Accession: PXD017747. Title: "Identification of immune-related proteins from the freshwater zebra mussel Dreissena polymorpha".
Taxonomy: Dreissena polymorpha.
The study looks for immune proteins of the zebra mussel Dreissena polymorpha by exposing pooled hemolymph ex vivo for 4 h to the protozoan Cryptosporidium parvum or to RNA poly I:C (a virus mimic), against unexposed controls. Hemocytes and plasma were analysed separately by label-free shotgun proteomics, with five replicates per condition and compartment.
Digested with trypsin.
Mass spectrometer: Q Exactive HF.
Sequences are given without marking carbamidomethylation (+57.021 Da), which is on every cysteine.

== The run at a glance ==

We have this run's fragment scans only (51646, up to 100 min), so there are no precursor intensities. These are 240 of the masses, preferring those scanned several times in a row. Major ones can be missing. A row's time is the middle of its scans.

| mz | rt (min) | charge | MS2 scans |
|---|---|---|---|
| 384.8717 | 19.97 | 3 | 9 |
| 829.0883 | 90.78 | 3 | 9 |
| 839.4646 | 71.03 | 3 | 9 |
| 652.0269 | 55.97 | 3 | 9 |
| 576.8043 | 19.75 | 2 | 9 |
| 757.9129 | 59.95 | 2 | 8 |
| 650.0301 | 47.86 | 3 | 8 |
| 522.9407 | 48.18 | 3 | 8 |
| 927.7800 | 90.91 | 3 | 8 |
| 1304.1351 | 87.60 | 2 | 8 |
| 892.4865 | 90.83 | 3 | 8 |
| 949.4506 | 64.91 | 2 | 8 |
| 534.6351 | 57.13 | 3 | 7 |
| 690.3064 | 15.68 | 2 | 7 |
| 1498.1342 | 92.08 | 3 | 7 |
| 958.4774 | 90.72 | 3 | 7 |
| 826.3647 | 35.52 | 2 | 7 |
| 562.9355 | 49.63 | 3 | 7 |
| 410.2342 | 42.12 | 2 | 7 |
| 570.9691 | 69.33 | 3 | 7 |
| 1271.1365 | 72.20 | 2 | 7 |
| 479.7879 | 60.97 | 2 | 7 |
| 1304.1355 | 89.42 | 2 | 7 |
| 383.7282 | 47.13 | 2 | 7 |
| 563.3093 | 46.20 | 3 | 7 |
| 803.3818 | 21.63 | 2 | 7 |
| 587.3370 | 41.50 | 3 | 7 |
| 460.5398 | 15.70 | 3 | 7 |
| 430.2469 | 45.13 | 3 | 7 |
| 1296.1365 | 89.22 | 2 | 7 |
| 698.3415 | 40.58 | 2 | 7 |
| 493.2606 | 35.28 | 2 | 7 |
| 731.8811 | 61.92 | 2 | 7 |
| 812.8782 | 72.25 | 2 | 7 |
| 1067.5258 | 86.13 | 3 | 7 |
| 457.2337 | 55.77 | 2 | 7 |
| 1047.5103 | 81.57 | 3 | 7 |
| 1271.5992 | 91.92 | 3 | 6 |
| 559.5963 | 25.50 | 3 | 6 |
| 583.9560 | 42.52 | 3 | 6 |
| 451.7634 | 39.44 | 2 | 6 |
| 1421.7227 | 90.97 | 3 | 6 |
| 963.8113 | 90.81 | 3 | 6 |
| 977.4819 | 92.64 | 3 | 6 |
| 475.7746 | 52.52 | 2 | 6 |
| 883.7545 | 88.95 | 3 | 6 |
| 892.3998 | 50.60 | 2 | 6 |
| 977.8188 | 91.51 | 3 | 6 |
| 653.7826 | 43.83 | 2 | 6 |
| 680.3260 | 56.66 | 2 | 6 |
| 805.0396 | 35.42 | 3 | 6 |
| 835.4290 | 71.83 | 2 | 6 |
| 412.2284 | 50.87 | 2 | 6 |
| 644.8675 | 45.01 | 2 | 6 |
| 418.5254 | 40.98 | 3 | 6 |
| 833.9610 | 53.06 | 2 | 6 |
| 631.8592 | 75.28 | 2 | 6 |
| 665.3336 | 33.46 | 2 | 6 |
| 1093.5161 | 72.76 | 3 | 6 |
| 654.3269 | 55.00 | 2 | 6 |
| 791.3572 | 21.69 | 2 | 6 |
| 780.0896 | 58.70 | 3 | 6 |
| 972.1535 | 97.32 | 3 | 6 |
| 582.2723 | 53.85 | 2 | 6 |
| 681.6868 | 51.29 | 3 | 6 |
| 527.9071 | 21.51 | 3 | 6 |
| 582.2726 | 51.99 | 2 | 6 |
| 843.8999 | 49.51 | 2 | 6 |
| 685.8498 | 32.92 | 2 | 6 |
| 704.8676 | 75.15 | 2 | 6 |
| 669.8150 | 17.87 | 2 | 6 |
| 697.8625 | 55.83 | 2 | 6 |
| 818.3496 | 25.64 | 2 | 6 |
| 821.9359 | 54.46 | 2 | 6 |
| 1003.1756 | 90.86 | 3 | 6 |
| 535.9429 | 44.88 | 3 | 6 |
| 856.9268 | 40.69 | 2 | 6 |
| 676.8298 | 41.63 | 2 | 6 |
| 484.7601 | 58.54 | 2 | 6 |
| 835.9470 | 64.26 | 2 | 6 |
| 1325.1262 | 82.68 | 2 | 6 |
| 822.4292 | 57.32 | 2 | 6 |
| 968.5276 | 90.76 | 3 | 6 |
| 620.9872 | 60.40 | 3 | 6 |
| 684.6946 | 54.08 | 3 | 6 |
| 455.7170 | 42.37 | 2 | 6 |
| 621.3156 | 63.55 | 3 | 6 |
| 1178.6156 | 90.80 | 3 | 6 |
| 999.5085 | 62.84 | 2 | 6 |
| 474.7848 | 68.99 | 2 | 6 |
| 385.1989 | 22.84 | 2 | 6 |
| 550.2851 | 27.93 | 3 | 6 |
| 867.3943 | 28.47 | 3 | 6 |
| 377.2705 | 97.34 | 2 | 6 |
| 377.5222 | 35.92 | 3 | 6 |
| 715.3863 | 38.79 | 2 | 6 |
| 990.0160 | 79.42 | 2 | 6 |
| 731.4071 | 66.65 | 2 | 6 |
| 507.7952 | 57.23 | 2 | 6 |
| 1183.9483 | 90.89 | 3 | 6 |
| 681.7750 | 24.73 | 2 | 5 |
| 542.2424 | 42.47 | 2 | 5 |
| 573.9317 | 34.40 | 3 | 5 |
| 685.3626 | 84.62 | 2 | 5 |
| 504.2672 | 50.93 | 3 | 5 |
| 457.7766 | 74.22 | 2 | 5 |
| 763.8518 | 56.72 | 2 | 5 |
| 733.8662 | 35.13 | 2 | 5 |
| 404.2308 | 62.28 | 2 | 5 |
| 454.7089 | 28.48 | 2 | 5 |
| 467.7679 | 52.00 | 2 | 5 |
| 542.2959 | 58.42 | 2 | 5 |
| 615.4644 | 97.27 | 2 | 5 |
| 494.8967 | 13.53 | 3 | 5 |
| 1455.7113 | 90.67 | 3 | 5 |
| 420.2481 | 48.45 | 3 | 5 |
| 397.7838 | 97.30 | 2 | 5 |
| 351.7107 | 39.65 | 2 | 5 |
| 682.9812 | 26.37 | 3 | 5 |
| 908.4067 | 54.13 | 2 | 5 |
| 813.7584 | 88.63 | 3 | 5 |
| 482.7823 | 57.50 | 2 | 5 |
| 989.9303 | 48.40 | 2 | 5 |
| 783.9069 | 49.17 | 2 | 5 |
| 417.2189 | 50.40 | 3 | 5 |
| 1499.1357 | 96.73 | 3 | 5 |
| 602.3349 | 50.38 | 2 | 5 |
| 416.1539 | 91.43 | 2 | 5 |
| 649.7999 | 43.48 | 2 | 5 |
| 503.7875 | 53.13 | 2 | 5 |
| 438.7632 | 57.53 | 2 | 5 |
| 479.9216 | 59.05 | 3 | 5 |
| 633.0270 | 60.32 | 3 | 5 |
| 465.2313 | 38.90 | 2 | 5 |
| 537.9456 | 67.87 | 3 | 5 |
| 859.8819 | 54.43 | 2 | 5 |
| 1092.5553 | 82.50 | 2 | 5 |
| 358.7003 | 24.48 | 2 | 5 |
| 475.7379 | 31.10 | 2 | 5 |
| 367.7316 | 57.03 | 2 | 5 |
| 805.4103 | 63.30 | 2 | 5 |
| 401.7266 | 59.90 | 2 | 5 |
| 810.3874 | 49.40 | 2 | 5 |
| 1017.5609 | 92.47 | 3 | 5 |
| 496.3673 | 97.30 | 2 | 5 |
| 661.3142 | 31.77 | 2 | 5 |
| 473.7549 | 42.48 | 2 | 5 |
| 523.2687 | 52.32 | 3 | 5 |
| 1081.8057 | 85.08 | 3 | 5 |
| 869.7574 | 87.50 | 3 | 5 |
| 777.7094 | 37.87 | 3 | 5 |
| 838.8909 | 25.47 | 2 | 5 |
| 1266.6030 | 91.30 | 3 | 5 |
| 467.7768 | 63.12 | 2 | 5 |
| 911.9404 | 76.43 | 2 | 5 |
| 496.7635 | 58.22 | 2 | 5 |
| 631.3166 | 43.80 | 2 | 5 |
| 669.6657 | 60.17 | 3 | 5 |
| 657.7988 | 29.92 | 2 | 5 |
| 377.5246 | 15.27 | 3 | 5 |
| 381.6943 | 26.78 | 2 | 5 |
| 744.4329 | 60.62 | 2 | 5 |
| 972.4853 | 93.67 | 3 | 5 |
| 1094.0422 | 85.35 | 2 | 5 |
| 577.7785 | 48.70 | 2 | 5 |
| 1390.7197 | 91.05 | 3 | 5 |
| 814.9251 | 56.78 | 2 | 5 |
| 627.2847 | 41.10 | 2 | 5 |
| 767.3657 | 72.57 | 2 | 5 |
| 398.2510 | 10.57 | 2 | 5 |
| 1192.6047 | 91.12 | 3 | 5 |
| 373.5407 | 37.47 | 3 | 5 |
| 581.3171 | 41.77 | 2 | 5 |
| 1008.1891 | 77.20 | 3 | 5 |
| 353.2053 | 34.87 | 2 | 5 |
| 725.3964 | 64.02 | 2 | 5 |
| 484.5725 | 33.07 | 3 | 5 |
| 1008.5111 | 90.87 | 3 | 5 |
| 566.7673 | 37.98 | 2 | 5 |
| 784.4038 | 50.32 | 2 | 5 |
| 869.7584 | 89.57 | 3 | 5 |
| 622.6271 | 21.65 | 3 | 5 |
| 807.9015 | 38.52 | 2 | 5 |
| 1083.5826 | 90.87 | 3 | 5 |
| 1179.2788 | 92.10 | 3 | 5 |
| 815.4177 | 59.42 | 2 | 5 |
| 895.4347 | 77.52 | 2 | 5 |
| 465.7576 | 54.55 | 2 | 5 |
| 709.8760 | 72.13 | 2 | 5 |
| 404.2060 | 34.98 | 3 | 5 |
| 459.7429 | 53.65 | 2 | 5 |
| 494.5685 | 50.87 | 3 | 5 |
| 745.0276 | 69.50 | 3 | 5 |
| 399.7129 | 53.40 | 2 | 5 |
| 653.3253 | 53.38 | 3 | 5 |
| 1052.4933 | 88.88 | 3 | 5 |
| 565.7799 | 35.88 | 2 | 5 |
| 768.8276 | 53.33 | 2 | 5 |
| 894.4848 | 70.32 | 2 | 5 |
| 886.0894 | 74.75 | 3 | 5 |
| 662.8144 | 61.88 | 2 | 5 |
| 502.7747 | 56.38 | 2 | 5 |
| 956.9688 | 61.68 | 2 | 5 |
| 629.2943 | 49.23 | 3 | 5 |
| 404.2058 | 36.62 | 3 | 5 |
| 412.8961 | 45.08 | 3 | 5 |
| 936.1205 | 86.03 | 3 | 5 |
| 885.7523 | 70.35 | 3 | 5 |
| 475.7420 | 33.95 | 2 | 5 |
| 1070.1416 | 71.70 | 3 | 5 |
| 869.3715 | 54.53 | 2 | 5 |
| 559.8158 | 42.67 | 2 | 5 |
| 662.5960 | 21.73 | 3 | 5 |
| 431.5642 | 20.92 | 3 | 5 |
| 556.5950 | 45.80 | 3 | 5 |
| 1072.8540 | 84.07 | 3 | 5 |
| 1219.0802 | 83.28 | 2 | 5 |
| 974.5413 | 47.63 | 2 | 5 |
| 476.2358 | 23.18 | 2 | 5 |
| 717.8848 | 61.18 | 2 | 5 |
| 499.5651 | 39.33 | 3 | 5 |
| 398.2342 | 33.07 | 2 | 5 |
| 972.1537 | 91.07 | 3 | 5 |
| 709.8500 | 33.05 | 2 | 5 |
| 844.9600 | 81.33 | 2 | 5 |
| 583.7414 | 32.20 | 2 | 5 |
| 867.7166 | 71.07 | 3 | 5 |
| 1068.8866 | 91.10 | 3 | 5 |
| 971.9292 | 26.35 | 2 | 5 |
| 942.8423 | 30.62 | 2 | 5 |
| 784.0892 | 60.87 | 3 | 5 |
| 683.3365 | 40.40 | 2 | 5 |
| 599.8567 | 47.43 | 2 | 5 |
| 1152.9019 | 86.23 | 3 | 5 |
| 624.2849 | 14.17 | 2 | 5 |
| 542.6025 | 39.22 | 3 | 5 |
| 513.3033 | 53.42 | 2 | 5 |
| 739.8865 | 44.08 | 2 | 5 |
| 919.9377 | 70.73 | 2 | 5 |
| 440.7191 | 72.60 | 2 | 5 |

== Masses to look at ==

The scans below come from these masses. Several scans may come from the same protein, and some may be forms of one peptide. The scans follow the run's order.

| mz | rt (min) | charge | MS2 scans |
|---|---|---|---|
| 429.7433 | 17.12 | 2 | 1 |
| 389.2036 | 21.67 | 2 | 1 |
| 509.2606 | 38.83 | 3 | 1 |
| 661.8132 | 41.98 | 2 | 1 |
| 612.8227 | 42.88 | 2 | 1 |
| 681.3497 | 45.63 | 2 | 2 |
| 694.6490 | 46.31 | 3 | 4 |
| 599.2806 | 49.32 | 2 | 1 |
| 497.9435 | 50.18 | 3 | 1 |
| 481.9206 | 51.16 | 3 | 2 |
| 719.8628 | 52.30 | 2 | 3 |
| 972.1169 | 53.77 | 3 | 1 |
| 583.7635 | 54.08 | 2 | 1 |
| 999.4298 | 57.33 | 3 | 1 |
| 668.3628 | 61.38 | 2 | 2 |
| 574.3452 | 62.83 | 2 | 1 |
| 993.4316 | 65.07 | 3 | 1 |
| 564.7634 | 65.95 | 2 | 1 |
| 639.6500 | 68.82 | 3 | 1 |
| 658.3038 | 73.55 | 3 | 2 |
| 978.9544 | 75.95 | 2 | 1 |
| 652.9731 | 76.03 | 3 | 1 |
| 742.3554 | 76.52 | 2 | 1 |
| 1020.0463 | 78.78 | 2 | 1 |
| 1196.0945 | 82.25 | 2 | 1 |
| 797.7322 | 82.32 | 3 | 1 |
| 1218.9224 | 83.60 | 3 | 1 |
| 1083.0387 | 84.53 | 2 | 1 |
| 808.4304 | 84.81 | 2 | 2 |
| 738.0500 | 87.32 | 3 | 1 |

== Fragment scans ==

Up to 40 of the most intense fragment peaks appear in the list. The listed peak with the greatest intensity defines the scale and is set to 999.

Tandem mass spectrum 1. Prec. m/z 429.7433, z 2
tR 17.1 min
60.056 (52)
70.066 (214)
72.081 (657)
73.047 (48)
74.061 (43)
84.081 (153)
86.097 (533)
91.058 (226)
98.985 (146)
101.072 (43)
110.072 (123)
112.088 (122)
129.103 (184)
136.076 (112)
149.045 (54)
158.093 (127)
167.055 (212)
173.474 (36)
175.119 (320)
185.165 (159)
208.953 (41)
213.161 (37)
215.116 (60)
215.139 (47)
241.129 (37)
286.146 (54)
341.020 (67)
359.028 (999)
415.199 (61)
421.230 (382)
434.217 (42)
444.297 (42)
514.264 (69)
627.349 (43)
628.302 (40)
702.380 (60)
Explained peaks: imm. V (72.08), imm. L/I (86.10), parent-NH3^2+ (421.23), y1 (175.12), internal-VL-CO (185.17), y1-NH3 (158.09), imm. R-NH3 (112.09), b4 (514.26), b3 (415.20), y2-NH3 (215.12), y6 (702.38), b2 (286.15), b5 (627.35), y4 (444.30), internal-VL (213.16)
Best hit: REEVLGR
How sure: 0.99

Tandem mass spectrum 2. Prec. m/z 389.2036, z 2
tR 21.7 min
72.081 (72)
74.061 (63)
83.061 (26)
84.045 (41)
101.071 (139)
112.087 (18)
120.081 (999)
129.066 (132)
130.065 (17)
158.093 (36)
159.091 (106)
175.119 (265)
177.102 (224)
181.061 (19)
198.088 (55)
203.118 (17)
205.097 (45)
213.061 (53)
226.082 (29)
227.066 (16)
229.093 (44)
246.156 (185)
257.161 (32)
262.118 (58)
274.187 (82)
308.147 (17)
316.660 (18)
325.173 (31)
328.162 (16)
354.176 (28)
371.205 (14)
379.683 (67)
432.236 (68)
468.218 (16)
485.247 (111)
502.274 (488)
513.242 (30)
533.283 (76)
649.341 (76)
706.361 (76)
Explained peaks: imm. F (120.08), y4 (502.27), y1 (175.12), internal-GF-CO (177.10), a2 (101.07), b2 (129.07), y4-NH3 (485.25), y2 (274.19), y5 (649.34), y6 (706.36), imm. V (72.08), internal-FN (262.12), internal-GF (205.10), internal-NN (229.09), y1-NH3 (158.09), y2-NH3 (257.16), y5^2+ (325.17), imm. R-NH3 (112.09), y5-NH3^2+ (316.66), internal-NNV (328.16), y3-NH3 (371.21)
Best hit: AGFNNVR
How sure: 0.98

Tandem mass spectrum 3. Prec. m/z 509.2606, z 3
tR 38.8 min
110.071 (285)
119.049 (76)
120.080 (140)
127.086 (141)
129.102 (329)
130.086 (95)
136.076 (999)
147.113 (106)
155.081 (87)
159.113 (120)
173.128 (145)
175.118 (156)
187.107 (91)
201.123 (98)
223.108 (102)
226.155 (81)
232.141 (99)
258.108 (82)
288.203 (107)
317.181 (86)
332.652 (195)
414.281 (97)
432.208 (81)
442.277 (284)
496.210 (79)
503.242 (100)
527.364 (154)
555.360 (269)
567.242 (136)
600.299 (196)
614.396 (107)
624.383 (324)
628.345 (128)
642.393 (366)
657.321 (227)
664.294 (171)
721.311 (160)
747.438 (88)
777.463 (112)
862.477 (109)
Explained peaks: imm. Y (136.08), b6 (642.39), y1-H2O (129.10), b6-H2O (624.38), b4 (442.28), b5 (555.36), y7-CH4SO (657.32), y6-CH4SO (600.30), y6^2+ (332.65), y6 (664.29), y7 (721.31), a5 (527.36), internal-LS-CO (173.13), internal-GP-CO (127.09), y5 (567.24), b8 (862.48), a6 (614.40), y1 (147.11), y5-CH4SO (503.24), internal-LS (201.12), a4 (414.28), y1-NH3 (130.09), internal-GP (155.08), y3-CH4SO (317.18), y4-CH4SO (432.21), y4 (496.21)
Best hit: RATLLSYGPADSM[Oxidation]K
How sure: 0.99

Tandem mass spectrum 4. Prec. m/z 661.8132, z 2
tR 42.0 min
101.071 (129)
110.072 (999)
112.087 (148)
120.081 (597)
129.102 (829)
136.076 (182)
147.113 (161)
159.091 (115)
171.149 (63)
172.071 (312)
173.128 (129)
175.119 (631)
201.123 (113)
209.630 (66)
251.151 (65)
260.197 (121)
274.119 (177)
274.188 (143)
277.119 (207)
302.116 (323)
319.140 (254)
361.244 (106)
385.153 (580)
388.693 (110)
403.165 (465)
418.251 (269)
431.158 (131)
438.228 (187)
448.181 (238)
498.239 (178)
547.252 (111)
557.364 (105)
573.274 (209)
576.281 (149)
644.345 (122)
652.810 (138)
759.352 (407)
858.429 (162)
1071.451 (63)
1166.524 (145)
Explained peaks: y1 (175.12), imm. F (120.08), y6-NH3 (759.35), b3-NH3 (302.12), b2 (172.07), y3 (418.25), b3 (319.14), b4 (448.18), y5-NH3 (573.27), internal-FE (277.12), y7^2+ (438.23), y7-NH3 (858.43), y9^2+ (576.28), imm. R-NH3 (112.09), parent-H2O^2+ (652.81), b4-NH3 (431.16), imm. W (159.09), b5 (547.25), y6^2+ (388.69)
Best hit: GNFEVWGDSRR
How sure: 0.99

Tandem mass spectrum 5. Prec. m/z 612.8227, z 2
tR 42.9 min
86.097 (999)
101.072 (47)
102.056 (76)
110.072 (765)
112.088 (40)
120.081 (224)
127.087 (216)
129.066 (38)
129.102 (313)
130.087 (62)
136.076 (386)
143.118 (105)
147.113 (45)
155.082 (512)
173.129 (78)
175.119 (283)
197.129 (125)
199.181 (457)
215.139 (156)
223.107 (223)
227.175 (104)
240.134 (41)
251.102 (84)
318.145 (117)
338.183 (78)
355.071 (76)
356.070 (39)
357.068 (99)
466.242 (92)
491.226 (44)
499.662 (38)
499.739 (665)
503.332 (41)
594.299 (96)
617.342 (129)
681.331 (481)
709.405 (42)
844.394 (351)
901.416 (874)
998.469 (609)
Explained peaks: imm. L/I (86.10), y7 (901.42), y8^2+ (499.74), y8 (998.47), internal-PG (155.08), y5 (681.33), a2 (199.18), imm. Y (136.08), y6 (844.39), y1 (175.12), internal-YS-CO (223.11), internal-PG-CO (127.09), internal-PGY (318.15), b2 (227.18), y4 (594.30), y3 (466.24), internal-YS (251.10), y2 (338.18), imm. Q (101.07), y8-NH3^2+ (491.23), imm. R-NH3 (112.09)
Best hit: LLPGYSQQYR
How sure: 0.99

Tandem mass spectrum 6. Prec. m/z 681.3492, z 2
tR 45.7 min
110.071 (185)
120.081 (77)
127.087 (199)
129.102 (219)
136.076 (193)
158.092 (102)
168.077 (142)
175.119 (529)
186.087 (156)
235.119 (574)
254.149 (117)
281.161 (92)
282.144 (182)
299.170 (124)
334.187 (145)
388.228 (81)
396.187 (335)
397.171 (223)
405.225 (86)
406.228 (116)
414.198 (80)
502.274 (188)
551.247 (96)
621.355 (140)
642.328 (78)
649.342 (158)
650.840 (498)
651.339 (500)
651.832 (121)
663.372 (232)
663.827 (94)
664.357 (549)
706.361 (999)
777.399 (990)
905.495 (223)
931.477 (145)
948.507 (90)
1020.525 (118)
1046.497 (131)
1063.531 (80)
Relative to scan 2, the neutral mass is about 584.29 Da heavier. Shared peaks include scan 2's y1, y4, y5 and y6.
Explained peaks: y6 (706.36), y7 (777.40), y1 (175.12), b4-H2O (396.19), b4-NH3 (397.17), y4 (502.27), b3-NH3 (282.14), y5 (649.34), b2 (186.09), y8-NH3 (931.48), b2-H2O (168.08), y9-NH3 (1046.50), b3 (299.17), a2 (158.09), b3-H2O (281.16), y8 (948.51), y3 (388.23), y9 (1063.53), b4 (414.20), imm. F (120.08)
Best hit: QGLDK[Carbamyl]AGFNNVR
How sure: 0.90

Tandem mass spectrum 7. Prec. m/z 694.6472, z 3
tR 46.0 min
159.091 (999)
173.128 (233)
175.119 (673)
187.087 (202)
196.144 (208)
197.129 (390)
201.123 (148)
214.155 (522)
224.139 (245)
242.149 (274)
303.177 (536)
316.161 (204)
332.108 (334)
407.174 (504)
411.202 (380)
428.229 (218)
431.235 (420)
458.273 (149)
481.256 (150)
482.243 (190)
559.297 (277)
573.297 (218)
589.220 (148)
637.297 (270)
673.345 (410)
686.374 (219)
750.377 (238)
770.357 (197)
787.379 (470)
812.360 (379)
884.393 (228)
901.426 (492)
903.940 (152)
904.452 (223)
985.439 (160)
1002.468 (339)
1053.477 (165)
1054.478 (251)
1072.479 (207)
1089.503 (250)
Explained peaks: imm. W (159.09), y1 (175.12), y3 (303.18), a2 (214.16), y8 (901.43), y7 (787.38), y4 (431.24), y6 (673.35), b3-NH3 (411.20), b7-H2O (812.36), y9 (1002.47), internal-SED (332.11), y5 (559.30), b2 (242.15), y10 (1089.50), b2-H2O (224.14), y8-NH3 (884.39), b3 (428.23), y10-NH3 (1072.48), y7-NH3 (770.36), b4-NH3 (482.24), y9-NH3 (985.44), b4-H2O (481.26)
Best hit: QLWASEDYSTNNNQQGAR
How sure: 0.99

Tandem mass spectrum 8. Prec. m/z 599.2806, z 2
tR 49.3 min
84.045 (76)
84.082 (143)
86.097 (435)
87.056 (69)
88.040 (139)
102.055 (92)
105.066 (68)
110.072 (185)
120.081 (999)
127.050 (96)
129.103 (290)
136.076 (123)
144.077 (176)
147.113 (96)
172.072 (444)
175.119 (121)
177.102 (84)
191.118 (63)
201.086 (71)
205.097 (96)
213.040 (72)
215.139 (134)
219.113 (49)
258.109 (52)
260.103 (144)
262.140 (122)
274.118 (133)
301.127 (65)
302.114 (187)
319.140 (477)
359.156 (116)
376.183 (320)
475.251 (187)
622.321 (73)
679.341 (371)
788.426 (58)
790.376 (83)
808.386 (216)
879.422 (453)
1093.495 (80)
Explained peaks: imm. F (120.08), b3 (319.14), y8 (879.42), b2 (172.07), y6 (679.34), y3 (376.18), y1-H2O (129.10), y7 (808.39), b3-NH3 (302.11), y4 (475.25), a2 (144.08), imm. K-NH3 (84.08), imm. D (88.04), y2 (262.14), y3-NH3 (359.16), internal-GF (205.10), y1 (147.11), imm. E (102.06), internal-GF-CO (177.10), y7-H2O (790.38), imm. E-H2O (84.05), y5 (622.32), internal-AE (201.09), a1 (87.06), b3-H2O (301.13), internal-FA-CO (191.12), internal-AEG (258.11), internal-FA (219.11)
Best hit: NGFAEGFVNDK
How sure: 0.99

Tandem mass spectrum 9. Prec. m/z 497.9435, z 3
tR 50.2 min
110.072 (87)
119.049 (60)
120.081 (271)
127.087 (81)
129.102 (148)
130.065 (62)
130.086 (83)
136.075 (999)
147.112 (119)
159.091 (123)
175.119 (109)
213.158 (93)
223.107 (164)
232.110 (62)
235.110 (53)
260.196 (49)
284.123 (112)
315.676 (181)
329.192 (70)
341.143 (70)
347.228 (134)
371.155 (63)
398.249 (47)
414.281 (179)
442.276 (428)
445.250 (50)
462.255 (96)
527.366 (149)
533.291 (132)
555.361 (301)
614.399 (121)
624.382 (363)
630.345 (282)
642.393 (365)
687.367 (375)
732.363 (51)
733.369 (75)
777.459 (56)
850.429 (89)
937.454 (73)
Explained peaks: imm. Y (136.08), b4 (442.28), y7 (687.37), b6 (642.39), b6-H2O (624.38), b5 (555.36), y6 (630.35), y6^2+ (315.68), a4 (414.28), a5 (527.37), y1-H2O (129.10), y3 (347.23), y5 (533.29), a6 (614.40), y1 (147.11), internal-PAD (284.12), y4 (462.26), y8 (850.43), y1-NH3 (130.09), y9 (937.45), internal-GPAD (341.14), b3 (329.19), internal-PADS (371.16), y2 (260.20)
Best hit: RATLLSYGPADSLK
How sure: 0.99

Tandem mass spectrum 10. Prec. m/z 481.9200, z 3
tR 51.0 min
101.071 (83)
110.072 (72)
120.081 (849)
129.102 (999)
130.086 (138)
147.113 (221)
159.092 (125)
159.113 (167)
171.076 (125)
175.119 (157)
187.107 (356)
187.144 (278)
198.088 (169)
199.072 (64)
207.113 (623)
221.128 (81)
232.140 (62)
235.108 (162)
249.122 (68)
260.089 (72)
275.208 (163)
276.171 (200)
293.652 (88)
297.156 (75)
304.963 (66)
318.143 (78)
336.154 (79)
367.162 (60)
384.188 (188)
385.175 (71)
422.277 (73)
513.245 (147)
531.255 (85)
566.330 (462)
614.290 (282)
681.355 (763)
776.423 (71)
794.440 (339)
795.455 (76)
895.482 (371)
Explained peaks: y1-H2O (129.10), imm. F (120.08), y6 (681.36), internal-SF-CO (207.11), y5 (566.33), y8 (895.48), internal-SV (187.11), y7 (794.44), y1 (147.11), internal-FK (276.17), b4-H2O (384.19), b2-H2O (198.09), internal-SV-CO (159.11), y2 (275.21), internal-SF (235.11), y1-NH3 (130.09), b5-H2O (531.26), a1 (101.07), internal-FT-CO (221.13), internal-SFT (336.15), internal-SFT-H2O (318.14), b3-H2O (297.16), y3 (422.28), internal-DGS (260.09), b4-NH3 (385.18), y7-H2O (776.42), internal-FT (249.12), b2-NH3 (199.07)
Best hit: QSVSFTLDGSFKK
How sure: 0.99

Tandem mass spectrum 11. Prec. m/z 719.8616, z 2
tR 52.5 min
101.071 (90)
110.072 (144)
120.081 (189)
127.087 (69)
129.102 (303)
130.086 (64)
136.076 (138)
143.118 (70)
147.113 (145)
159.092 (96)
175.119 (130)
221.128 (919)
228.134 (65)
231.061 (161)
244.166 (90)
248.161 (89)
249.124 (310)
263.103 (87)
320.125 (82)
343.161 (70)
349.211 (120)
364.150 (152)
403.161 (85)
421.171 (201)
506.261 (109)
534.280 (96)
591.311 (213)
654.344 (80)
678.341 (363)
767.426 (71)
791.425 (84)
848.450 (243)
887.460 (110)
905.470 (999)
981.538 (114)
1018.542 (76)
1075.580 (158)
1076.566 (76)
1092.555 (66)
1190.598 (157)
Explained peaks: y11 (905.47), a2 (221.13), y8 (678.34), b2 (249.12), y1-H2O (129.10), y10 (848.45), y7 (591.31), b4 (421.17), imm. F (120.08), y13 (1075.58), y14 (1190.60), b3 (364.15), y1 (147.11), y3 (349.21), y11-H2O (887.46), y2 (248.16), internal-FD (263.10), b4-H2O (403.16), y9 (791.43), internal-FDG (320.13), y12 (1018.54), internal-DGIG (343.16), internal-GIG (228.13), y1-NH3 (130.09)
Best hit: TFDGIGGLSGGGATTK
How sure: 0.99

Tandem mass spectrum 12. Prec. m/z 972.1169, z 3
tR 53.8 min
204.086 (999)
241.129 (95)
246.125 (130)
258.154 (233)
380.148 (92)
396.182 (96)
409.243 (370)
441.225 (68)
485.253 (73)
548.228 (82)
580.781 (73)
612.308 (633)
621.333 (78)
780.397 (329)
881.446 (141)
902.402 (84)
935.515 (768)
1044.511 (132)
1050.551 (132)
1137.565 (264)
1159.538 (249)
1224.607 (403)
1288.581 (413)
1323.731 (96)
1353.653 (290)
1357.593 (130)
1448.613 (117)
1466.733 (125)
Explained peaks: y8 (935.52), b5 (612.31), b11 (1288.58), y11 (1224.61), y3 (409.24), b7 (780.40), y12 (1353.65), y10 (1137.57), b10 (1159.54), b2 (258.15), b8 (881.45), y9 (1050.55), b9 (1044.51), y13 (1466.73), b12 (1448.61), b2-NH3 (241.13), b8^2+ (441.23)
Best hit: TRPEQPATYDECLESSDPTNTIYVK
How sure: 0.99

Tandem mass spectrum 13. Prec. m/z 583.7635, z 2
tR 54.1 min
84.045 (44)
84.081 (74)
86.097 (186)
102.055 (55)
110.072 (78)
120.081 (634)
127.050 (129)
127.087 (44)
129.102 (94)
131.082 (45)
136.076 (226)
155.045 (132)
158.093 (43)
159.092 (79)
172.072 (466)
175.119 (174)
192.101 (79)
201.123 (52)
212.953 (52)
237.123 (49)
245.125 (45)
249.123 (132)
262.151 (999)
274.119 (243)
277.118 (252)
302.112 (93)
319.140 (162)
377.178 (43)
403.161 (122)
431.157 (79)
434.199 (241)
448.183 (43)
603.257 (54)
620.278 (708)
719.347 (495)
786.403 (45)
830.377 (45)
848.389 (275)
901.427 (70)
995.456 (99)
Against scan 4, the neutral mass is about 156.10 Da lighter. Recurring here: scan 4's b2, b3, b4 and y1. Shifted by that mass: that scan's y3 to 262.15 (y2 here).
Explained peaks: y2 (262.15), y5 (620.28), imm. F (120.08), y6 (719.35), b2 (172.07), y7 (848.39), internal-FE (277.12), y4 (434.20), y1 (175.12), b3 (319.14), internal-FE-CO (249.12), b2-NH3 (155.05), y8 (995.46), b3-NH3 (302.11), imm. W (159.09), b4-NH3 (431.16), imm. E (102.06), y5-NH3 (603.26), y7-H2O (830.38), y2-NH3 (245.13), imm. E-H2O (84.05), y1-NH3 (158.09), y3 (377.18), b4 (448.18)
Best hit: GNFEVWGDSR
How sure: 0.99

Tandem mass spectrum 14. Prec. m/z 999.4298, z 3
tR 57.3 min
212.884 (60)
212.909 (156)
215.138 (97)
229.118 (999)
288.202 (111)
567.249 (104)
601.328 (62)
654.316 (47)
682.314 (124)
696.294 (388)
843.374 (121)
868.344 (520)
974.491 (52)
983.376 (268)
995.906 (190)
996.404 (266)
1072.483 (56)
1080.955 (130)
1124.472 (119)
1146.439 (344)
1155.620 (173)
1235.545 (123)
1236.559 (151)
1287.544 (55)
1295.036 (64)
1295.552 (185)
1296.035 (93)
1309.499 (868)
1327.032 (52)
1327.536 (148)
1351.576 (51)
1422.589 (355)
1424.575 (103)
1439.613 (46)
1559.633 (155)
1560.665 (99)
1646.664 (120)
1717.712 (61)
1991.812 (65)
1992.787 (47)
Explained peaks: b2 (229.12), y10 (1309.50), y7 (868.34), y5 (696.29), y11 (1422.59), y9 (1146.44), y8 (983.38), y17^2+ 13C (996.40), y17^2+ (995.91), y12 (1559.63), y25^2+ 13C (1327.54), y19^2+ (1080.96), y13 (1646.66), y20^2+ (1124.47), y4 (567.25), y25-CH4SO^2+ (1295.04), y14 (1717.71), y25^2+ (1327.03), y27-NH3^2+ (1439.61)
Best hit: VEIGGGSM[Oxidation]SGIGSEASHIYYDGDENYDR at M+2
How sure: 0.99

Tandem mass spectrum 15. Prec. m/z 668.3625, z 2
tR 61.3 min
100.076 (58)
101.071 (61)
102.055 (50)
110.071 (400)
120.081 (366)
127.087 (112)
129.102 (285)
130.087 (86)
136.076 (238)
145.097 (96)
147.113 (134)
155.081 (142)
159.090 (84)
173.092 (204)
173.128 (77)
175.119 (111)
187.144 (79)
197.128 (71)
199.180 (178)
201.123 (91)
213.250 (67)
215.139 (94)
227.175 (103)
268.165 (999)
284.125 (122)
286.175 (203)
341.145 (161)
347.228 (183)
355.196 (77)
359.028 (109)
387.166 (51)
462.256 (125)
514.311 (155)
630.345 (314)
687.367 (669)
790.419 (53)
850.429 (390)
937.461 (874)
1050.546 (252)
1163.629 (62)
Against scan 9, the neutral mass is about 156.10 Da lighter. Shared peaks include that scan's y1, y3, y4, y6, y7, y8 and y9. Moved by the same mass: scan 9's b3 to 173.09 (b2 here), b4 to 286.18 (b3 here).
Explained peaks: b3-H2O (268.17), y9 (937.46), y7 (687.37), y8 (850.43), y6 (630.35), y1-H2O (129.10), y10 (1050.55), imm. Y (136.08), b2 (173.09), b3 (286.18), y3 (347.23), internal-LL-CO (199.18), internal-GPAD (341.15), b2-H2O (155.08), y1 (147.11), y4 (462.26), internal-PAD (284.13), internal-LL (227.18), a2 (145.10), internal-TL (215.14), internal-LS (201.12), y1-NH3 (130.09), internal-TL-CO (187.14), internal-LS-CO (173.13), internal-TL-H2O (197.13), y11 (1163.63)
Best hit: ATLLSYGPADSLK
How sure: 0.99

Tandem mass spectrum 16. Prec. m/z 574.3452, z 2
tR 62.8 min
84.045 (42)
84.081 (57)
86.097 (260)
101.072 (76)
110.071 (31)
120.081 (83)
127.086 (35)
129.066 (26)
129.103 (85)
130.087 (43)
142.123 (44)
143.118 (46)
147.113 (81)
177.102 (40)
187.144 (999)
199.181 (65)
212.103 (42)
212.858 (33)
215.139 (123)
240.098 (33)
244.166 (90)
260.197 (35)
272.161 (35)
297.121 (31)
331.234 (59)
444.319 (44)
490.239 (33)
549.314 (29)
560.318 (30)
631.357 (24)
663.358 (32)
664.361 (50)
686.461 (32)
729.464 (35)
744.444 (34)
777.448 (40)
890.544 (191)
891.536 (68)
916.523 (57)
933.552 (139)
Explained peaks: a2 (187.14), imm. L/I (86.10), y8 (933.55), b2 (215.14), a3 (244.17), y1-H2O (129.10), imm. F (120.08), y1 (147.11), y3 (331.23), y8-NH3 (916.52), imm. K-NH3 (84.08), y4 (444.32), y1-NH3 (130.09), y6 (729.46), y2 (260.20), b3 (272.16), internal-GFNK[Carbamyl] (490.24)
Best hit: TIGFNK[Carbamyl]IALK
How sure: 0.90

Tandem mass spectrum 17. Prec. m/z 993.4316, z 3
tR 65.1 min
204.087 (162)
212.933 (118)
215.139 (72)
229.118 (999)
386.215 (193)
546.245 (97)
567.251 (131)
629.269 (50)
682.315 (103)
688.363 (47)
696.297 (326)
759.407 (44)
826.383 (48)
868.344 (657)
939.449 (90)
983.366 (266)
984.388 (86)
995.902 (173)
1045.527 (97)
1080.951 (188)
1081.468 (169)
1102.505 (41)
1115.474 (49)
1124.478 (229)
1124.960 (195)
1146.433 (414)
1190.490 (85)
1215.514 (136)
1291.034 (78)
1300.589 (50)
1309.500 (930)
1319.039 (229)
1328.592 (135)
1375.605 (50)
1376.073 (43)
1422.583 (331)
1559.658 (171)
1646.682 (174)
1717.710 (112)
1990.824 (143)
Explained peaks: b2 (229.12), y10 (1309.50), y7 (868.34), y9 (1146.43), y11 (1422.58), y5 (696.30), y8 (983.37), y25^2+ (1319.04), y20^2+ (1124.48), y19^2+ (1080.95), y13 (1646.68), y17^2+ (995.90), y12 (1559.66), y17 (1990.82), y4 (567.25), y14 (1717.71), y26^2+ (1375.61), y20-H2O^2+ (1115.47), b18-H2O^2+ (826.38)
Best hit: VEIGGGSMSGIGSEASHIYYDGDENYDR
How sure: 0.99

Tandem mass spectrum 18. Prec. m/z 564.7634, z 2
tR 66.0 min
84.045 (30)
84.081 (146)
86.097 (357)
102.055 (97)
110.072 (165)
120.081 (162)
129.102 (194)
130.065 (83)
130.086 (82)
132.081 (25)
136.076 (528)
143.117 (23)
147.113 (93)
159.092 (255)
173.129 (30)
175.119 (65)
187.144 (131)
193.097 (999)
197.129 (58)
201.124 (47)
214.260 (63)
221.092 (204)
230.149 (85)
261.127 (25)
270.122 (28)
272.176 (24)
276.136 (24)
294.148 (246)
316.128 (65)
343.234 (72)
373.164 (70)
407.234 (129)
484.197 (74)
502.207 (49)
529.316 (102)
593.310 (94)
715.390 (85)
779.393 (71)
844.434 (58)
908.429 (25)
Explained peaks: a2 (193.10), imm. Y (136.08), imm. L/I (86.10), imm. W (159.09), y2 (294.15), b2 (221.09), y1-H2O (129.10), imm. K-NH3 (84.08), y3 (407.23), y4-CH4SO (529.32), imm. E (102.06), y4 (593.31), y1 (147.11), y5-CH4SO (715.39), y2-CH4SO (230.15), y1-NH3 (130.09), internal-EWW-H2O (484.20), y3-CH4SO (343.23), y5 (779.39), internal-WW (373.16), internal-EW (316.13), y6-CH4SO (844.43), internal-EWW (502.21), imm. E-H2O (84.05), internal-IM[Oxidation] (261.13), y6 (908.43), y2-H2O (276.14)
Best hit: GYEWWIM[Oxidation]K
How sure: 0.99

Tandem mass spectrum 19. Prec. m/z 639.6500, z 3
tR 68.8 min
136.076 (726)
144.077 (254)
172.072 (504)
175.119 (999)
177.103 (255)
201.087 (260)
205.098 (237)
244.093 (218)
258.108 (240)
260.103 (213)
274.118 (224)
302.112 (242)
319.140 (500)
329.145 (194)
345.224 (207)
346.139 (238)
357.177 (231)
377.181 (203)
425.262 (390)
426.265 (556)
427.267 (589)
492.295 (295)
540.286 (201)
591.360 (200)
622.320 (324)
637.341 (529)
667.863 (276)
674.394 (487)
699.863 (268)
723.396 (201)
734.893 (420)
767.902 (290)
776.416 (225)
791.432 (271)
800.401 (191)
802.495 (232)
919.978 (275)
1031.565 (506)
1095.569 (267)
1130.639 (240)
Compared with scan 8, this peptide measures about 719.38 Da heavier. Recurring here: that scan's b2 and b3. Shifted by that mass: scan 8's y3 to 1095.57 (y9 here).
Explained peaks: y1 (175.12), y9-CH4SO (1031.57), b2 (172.07), b3 (319.14), y6-CH4SO (674.39), y4 (492.30), y12-CH4SO^2+ (667.86), y12^2+ (699.86), y9 (1095.57), a2 (144.08), b3-NH3 (302.11), y10-CH4SO (1130.64), internal-AEG (258.11), y7-CH4SO (802.50), y3 (345.22), y5 (591.36), internal-VND (329.15)
Best hit: NGFAEGFVNDKM[Oxidation]VFGLR
How sure: 0.99

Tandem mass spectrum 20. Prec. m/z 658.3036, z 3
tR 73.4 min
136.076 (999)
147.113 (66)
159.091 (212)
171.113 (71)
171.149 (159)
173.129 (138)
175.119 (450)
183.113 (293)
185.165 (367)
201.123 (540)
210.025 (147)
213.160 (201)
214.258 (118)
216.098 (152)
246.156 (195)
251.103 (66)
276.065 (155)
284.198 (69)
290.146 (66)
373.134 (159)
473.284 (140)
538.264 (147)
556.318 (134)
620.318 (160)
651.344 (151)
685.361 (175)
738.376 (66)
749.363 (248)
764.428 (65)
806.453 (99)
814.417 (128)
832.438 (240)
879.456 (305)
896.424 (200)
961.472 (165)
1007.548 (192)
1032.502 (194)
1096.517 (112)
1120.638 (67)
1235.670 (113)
Explained peaks: imm. Y (136.08), y1 (175.12), a2 (185.17), y6 (749.36), y7-CH4SO (832.44), b2 (213.16), y7 (896.42), y2 (246.16), y6-CH4SO (685.36), y8-CH4SO (961.47), y5 (620.32), internal-AADD (373.13), y4 (473.28), y5-CH4SO (556.32), y9 (1096.52), internal-VA (171.11), b3 (284.20)
Best hit: IVAADDYEAEFEM[Oxidation]NLAR
How sure: 0.99

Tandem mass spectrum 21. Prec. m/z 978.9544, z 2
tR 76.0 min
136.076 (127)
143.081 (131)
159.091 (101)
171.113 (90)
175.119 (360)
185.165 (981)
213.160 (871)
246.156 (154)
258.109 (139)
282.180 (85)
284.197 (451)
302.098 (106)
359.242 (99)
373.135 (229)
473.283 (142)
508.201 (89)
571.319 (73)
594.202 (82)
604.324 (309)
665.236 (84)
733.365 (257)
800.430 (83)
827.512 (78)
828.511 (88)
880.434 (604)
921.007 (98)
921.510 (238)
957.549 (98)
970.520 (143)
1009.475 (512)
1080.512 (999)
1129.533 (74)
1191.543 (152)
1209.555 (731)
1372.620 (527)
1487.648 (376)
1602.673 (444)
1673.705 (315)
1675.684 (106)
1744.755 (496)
Compared with scan 20, this peptide measures about 15.99 Da lighter. Shared peaks include scan 20's b2, b3, y1, y2 and y4. Moved by the same mass: scan 20's y5 to 604.32, y6 to 733.37, y7 to 880.43, y9 to 1080.51.
Explained peaks: y9 (1080.51), a2 (185.17), b2 (213.16), y10 (1209.56), y7 (880.43), y11 (1372.62), y8 (1009.48), y15 (1744.76), b3 (284.20), y13 (1602.67), y12 (1487.65), y1 (175.12), y14 (1673.71), y5 (604.32), y6 (733.37), internal-AADD (373.14), y2 (246.16), y10-H2O (1191.54), y4 (473.28), internal-AAD (258.11), internal-AA (143.08), imm. Y (136.08), internal-ADD (302.10), y3 (359.24), internal-VA (171.11)
Best hit: IVAADDYEAEFEMNLAR
How sure: 0.99

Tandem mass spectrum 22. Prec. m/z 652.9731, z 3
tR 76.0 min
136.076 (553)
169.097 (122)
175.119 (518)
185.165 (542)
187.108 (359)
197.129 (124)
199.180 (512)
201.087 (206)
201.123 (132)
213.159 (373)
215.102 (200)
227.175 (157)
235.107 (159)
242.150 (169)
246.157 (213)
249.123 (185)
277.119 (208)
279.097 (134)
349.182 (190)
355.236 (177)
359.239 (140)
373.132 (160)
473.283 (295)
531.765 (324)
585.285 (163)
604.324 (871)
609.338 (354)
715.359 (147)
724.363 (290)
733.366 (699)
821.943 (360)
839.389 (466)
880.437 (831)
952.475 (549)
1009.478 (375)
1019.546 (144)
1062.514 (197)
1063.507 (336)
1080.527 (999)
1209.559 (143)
Same neutral mass as scan 21, in a different charge state and at about the same time. The peaks in common include scan 21's y3, y4, y5, y6, y7, y8, y9 and y10.
Explained peaks: y9 (1080.53), y5 (604.32), y7 (880.44), y6 (733.37), imm. Y (136.08), a2 (185.17), y1 (175.12), y8 (1009.48), b2 (213.16), y4 (473.28), y2 (246.16), internal-EF (277.12), internal-EA (201.09), y9-H2O (1062.51), internal-EF-CO (249.12), b4 (355.24), internal-VAA (242.15), b6 (585.29), y6-H2O (715.36), y10 (1209.56), y3 (359.24), internal-DY (279.10)
Best hit: IVAADDYEAEFEMNLAR
How sure: 0.99
Further peaks fit a co-eluting peptide: IIQLDDFISSR (2+, m/z 653.85): b2 (227.18), y3 (349.18), y5 (609.34), y6 (724.36), y7 (839.39), y8 (952.48)

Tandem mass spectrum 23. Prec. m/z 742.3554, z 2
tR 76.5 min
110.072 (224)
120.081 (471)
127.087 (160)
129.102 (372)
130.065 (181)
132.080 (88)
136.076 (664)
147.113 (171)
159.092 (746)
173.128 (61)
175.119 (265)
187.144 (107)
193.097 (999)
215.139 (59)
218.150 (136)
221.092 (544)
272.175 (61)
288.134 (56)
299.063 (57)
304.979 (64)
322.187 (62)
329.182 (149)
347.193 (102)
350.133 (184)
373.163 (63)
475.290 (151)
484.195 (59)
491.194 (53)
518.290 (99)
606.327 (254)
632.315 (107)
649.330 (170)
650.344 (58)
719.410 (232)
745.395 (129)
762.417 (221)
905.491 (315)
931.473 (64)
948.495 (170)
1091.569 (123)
Relative to scan 18, the neutral mass is about 355.18 Da heavier. The peaks in common include scan 18's b2 and y1. Moved by the same mass: that scan's y2 to 649.33 (y5 here), y3 to 762.42 (y6 here), y4 to 948.50 (y7 here).
Explained peaks: a2 (193.10), imm. W (159.09), imm. Y (136.08), b2 (221.09), y1-H2O (129.10), y6 (762.42), b3 (350.13), y1 (147.11), y7 (948.50), y5 (649.33), y3-H2O (329.18), y2 (218.15), y6-NH3 (745.40), y9^2+ (632.32), y3 (347.19), y4 (518.29), y7-NH3 (931.47), internal-WW (373.16)
Best hit: GYEWWIMK[Carbamyl]EAK
How sure: 0.75

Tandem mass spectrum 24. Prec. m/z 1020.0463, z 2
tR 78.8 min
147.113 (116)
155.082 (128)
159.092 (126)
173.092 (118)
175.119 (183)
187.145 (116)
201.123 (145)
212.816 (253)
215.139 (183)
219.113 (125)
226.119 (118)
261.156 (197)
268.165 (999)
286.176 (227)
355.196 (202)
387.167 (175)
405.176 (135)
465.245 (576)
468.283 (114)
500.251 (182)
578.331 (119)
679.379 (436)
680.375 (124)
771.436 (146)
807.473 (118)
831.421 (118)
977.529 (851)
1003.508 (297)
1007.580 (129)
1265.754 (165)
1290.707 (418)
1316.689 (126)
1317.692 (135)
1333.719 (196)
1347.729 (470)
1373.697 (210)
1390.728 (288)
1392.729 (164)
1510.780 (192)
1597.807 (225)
Explained peaks: no ion series assigned
Best hit: no reliable match

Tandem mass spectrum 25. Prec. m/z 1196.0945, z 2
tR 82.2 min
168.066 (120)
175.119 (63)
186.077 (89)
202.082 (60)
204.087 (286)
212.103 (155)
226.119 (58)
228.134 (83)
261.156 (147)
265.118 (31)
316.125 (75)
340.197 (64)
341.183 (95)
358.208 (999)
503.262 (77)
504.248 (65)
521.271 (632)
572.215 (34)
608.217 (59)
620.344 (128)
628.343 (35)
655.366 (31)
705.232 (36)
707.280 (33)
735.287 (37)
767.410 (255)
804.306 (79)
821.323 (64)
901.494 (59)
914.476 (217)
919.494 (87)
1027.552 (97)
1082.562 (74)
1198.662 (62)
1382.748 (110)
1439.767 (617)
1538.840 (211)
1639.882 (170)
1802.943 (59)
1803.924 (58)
Explained peaks: y3 (358.21), y4 (521.27), y13 (1439.77), y6 (767.41), y7 (914.48), y14 (1538.84), y15 (1639.88), internal-PN (212.10), y2 (261.16), y5 (620.34), y12 (1382.75), y8 (1027.55), y3-NH3 (341.18), b2 (228.13), y4-H2O (503.26), internal-NSGG (316.13), y4-NH3 (504.25), y3-H2O (340.20), internal-NS (202.08), y16 (1802.94), b6-NH3 (572.22), internal-YT (265.12)
Best hit: INSGGCYTVGGQGLLFFVYPNK
How sure: 0.99

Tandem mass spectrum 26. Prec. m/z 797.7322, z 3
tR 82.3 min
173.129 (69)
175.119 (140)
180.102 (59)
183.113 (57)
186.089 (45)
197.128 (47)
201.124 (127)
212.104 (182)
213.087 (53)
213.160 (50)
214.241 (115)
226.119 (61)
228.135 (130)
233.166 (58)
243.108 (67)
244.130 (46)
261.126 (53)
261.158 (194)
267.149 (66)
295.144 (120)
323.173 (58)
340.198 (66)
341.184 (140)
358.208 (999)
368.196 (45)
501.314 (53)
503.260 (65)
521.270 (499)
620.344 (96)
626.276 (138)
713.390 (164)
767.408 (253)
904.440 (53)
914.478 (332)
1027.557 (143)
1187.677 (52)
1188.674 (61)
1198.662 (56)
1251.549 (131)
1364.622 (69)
The same neutral mass as scan 25, in a different charge state and at about the same time. Recurring here: that scan's b2, y2, y3, y4, y5, y6, y7 and y8.
Explained peaks: y3 (358.21), y4 (521.27), y7 (914.48), y6 (767.41), y2 (261.16), internal-PN (212.10), y8 (1027.56), y3-NH3 (341.18), b13 (1251.55), b2 (228.14), internal-TV (201.12), internal-FF (295.14), y5 (620.34), internal-TV-CO (173.13), b14 (1364.62), internal-GGQ (243.11), internal-FF-CO (267.15), y3-H2O (340.20), y4-H2O (503.26), internal-TV-H2O (183.11), y2-NH3 (244.13), internal-GQ (186.09)
Best hit: INSGGCYTVGGQGLLFFVYPNK
How sure: 0.90

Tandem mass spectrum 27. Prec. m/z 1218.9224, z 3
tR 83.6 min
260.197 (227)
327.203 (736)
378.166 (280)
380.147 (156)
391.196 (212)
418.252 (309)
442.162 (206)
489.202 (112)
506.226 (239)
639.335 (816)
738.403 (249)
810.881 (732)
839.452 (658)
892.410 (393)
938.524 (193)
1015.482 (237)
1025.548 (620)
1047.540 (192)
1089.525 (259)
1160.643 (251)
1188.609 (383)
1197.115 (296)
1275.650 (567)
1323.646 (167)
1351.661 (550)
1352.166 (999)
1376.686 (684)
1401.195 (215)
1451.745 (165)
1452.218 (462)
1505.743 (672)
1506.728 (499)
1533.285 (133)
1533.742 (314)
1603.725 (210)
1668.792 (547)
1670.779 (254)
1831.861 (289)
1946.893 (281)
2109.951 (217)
Explained peaks: y24^2+ (1352.17), y14^2+ (810.88), y26^2+ (1452.22), y15^2+ (892.41), y27^2+ (1533.74), y3 (418.25), y30^2+ (1670.78), y17^2+ (1015.48), y14-NH3 (1603.73), y23^2+ (1323.65)
Best hit: INSGGCYTVGGQ[Deamidated]GLLFFVYPSNGNFEVWGDSRR
How sure: 0.75
Close rivals: INSGGCYTVGGQGLLFFVYPSNGNFEVWGDSRR at M+1 - 0.15

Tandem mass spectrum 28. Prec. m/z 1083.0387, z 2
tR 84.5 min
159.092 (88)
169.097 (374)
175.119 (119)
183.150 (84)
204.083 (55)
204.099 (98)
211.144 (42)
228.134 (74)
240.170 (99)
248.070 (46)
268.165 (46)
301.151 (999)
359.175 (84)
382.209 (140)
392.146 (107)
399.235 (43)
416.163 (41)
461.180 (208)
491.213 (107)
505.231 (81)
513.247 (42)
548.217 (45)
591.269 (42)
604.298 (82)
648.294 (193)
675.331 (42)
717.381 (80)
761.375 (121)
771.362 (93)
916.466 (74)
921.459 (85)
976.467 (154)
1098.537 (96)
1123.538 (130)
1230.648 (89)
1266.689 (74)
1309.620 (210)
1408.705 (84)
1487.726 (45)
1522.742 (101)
Explained peaks: y11 (1309.62), y6 (648.29), y9 (976.47), b3-NH3 (382.21), y10 (1123.54), y7 (761.38), y13 (1522.74), imm. W (159.09), internal-INM (359.18), b2-NH3 (268.17), b3 (399.24), b4-NH3 (513.25), y5 (591.27)
Best hit: K[Carbamyl]INMLNVWFSQIGNSDQK
How sure: 0.85

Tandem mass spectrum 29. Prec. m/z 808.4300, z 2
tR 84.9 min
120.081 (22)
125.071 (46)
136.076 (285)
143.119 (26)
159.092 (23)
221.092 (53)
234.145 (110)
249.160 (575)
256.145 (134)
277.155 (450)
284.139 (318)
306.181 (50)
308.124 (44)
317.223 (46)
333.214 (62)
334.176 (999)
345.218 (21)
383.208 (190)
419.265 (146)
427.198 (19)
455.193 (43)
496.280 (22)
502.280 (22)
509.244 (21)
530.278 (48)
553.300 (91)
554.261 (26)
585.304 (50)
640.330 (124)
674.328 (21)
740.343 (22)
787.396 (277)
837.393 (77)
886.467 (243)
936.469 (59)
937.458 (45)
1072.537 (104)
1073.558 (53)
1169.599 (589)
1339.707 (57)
Explained peaks: b3 (334.18), y10 (1169.60), a2 (249.16), b2 (277.16), internal-PW (284.14), imm. Y (136.08), y7 (787.40), y8 (886.47), internal-PWV (383.21), internal-PW-CO (256.15), y6 (640.33), y2 (234.15), y9 (1072.54), y5 (553.30), y3 (333.21), y12 (1339.71), internal-YG (221.09), a3 (306.18), y10^2+ (585.30), internal-PWVF (530.28), internal-SGY (308.12), internal-FSGY (455.19), imm. W (159.09), imm. F (120.08), y4 (496.28), internal-PWVFSG (674.33)
Best hit: LYGLPWVFSGYVSK
How sure: 0.99

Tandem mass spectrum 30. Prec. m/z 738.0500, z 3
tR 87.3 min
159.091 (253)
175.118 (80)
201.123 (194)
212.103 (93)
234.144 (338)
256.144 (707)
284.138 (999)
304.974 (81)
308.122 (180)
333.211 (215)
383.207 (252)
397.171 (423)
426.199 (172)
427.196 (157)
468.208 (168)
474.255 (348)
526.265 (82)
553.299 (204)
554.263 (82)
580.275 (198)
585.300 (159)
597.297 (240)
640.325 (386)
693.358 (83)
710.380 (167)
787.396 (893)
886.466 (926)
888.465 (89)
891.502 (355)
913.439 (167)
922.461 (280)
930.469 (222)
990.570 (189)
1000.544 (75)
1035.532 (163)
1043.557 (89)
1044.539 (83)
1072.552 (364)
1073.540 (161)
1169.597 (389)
Compared with scan 29, this peptide measures about 596.28 Da heavier. The peaks in common include scan 29's y3, y5, y6, y7, y8, y9, y10 and y10^2+. Moved by the same mass: that scan's b3 to 930.47 (b8 here).
Explained peaks: internal-PW (284.14), y8 (886.47), y7 (787.40), internal-PW-CO (256.14), y10 (1169.60), y6 (640.33), y9 (1072.55), y2 (234.14), imm. W (159.09), internal-PWV (383.21), b5 (597.30), b8 (930.47), y3 (333.21), y5 (553.30), b5-NH3 (580.28), internal-SGY (308.12), b4 (426.20), b8-NH3 (913.44), b6 (710.38), y10^2+ (585.30), b2 (212.10), b9 (1043.56), b6-NH3 (693.36)
Best hit: NPDVK[Carbamyl]LYGLPWVFSGYVSK
How sure: 0.90

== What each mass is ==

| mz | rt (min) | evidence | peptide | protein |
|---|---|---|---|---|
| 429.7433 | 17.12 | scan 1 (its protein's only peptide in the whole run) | REEVLGR | Spectrin alpha chain (A0A9D4BBQ2) (rests on one peptide) |
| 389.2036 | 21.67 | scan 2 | AGFNNVR | galactosylceramidase (A0A9D4IUG5) |
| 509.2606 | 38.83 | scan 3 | RATLLSYGPADSM[Oxidation]K | galactosylceramidase (A0A9D4IUG5) |
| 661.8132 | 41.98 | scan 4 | GNFEVWGDSRR | galactosylceramidase (A0A9D4IUG5) |
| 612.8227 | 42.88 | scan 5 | LLPGYSQQYR | galactosylceramidase (A0A9D4IUG5) |
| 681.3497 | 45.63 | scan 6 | QGLDK[Carbamyl]AGFNNVR | galactosylceramidase (A0A9D4IUG5) |
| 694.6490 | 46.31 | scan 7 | QLWASEDYSTNNNQQGAR | galactosylceramidase (A0A9D4IUG5) |
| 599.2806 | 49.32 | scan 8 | NGFAEGFVNDK | galactosylceramidase (A0A9D4IUG5) |
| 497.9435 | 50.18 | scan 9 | RATLLSYGPADSLK | a variant or close relative of galactosylceramidase (A0A9D4IUG5) |
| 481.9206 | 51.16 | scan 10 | QSVSFTLDGSFKK | galactosylceramidase (A0A9D4IUG5) |
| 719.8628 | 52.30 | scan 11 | TFDGIGGLSGGGATTK | galactosylceramidase (A0A9D4IUG5) |
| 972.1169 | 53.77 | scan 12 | TRPEQPATYDECLESSDPTNTIYVK | Tyrosinase copper-binding domain-containing protein (A0A9D4E7C8) |
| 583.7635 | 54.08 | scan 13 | GNFEVWGDSR | galactosylceramidase (A0A9D4IUG5) |
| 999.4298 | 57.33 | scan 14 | VEIGGGSM[Oxidation]SGIGSEASHIYYDGDENYDR at M+2 | galactosylceramidase (A0A9D4IUG5) |
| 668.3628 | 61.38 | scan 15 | ATLLSYGPADSLK | a variant or close relative of galactosylceramidase (A0A9D4IUG5) |
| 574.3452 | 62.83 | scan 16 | TIGFNK[Carbamyl]IALK | galactosylceramidase (A0A9D4IUG5) |
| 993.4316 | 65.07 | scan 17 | VEIGGGSMSGIGSEASHIYYDGDENYDR | galactosylceramidase (A0A9D4IUG5) |
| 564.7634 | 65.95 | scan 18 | GYEWWIM[Oxidation]K | galactosylceramidase (A0A9D4IUG5) |
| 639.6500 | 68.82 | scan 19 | NGFAEGFVNDKM[Oxidation]VFGLR | galactosylceramidase (A0A9D4IUG5) |
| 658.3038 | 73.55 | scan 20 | IVAADDYEAEFEM[Oxidation]NLAR | galactosylceramidase (A0A9D4IUG5) |
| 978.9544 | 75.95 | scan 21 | IVAADDYEAEFEMNLAR | galactosylceramidase (A0A9D4IUG5) |
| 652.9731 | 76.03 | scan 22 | IVAADDYEAEFEMNLAR | galactosylceramidase (A0A9D4IUG5) |
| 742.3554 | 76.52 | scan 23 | GYEWWIMK[Carbamyl]EAK (uncertain) | galactosylceramidase (A0A9D4IUG5), if the peptide is right |
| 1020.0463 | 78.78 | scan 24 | unassigned | - |
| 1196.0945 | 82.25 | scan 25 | INSGGCYTVGGQGLLFFVYPNK | galactosylceramidase (A0A9D4IUG5) |
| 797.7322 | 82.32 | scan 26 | INSGGCYTVGGQGLLFFVYPNK | galactosylceramidase (A0A9D4IUG5) |
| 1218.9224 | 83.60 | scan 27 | INSGGCYTVGGQ[Deamidated]GLLFFVYPSNGNFEVWGDSRR (uncertain) | a variant or close relative of galactosylceramidase (A0A9D4IUG5) |
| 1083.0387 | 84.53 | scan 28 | K[Carbamyl]INMLNVWFSQIGNSDQK | galactosylceramidase (A0A9D4IUG5) |
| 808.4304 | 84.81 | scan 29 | LYGLPWVFSGYVSK | galactosylceramidase (A0A9D4IUG5) |
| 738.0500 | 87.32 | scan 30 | NPDVK[Carbamyl]LYGLPWVFSGYVSK | galactosylceramidase (A0A9D4IUG5) |

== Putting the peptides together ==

- Scans 2, 3, 4, 5, 6, 7, 8, 9, 10, 11, 13, 14, 15, 16, 17, 18, 19, 20, 21, 22, 25, 26, 27, 28, 29 and 30: 22 peptides of galactosylceramidase (DPMN_165280, A0A9D4IUG5) or of its close relatives. Scan 23 may belong here too.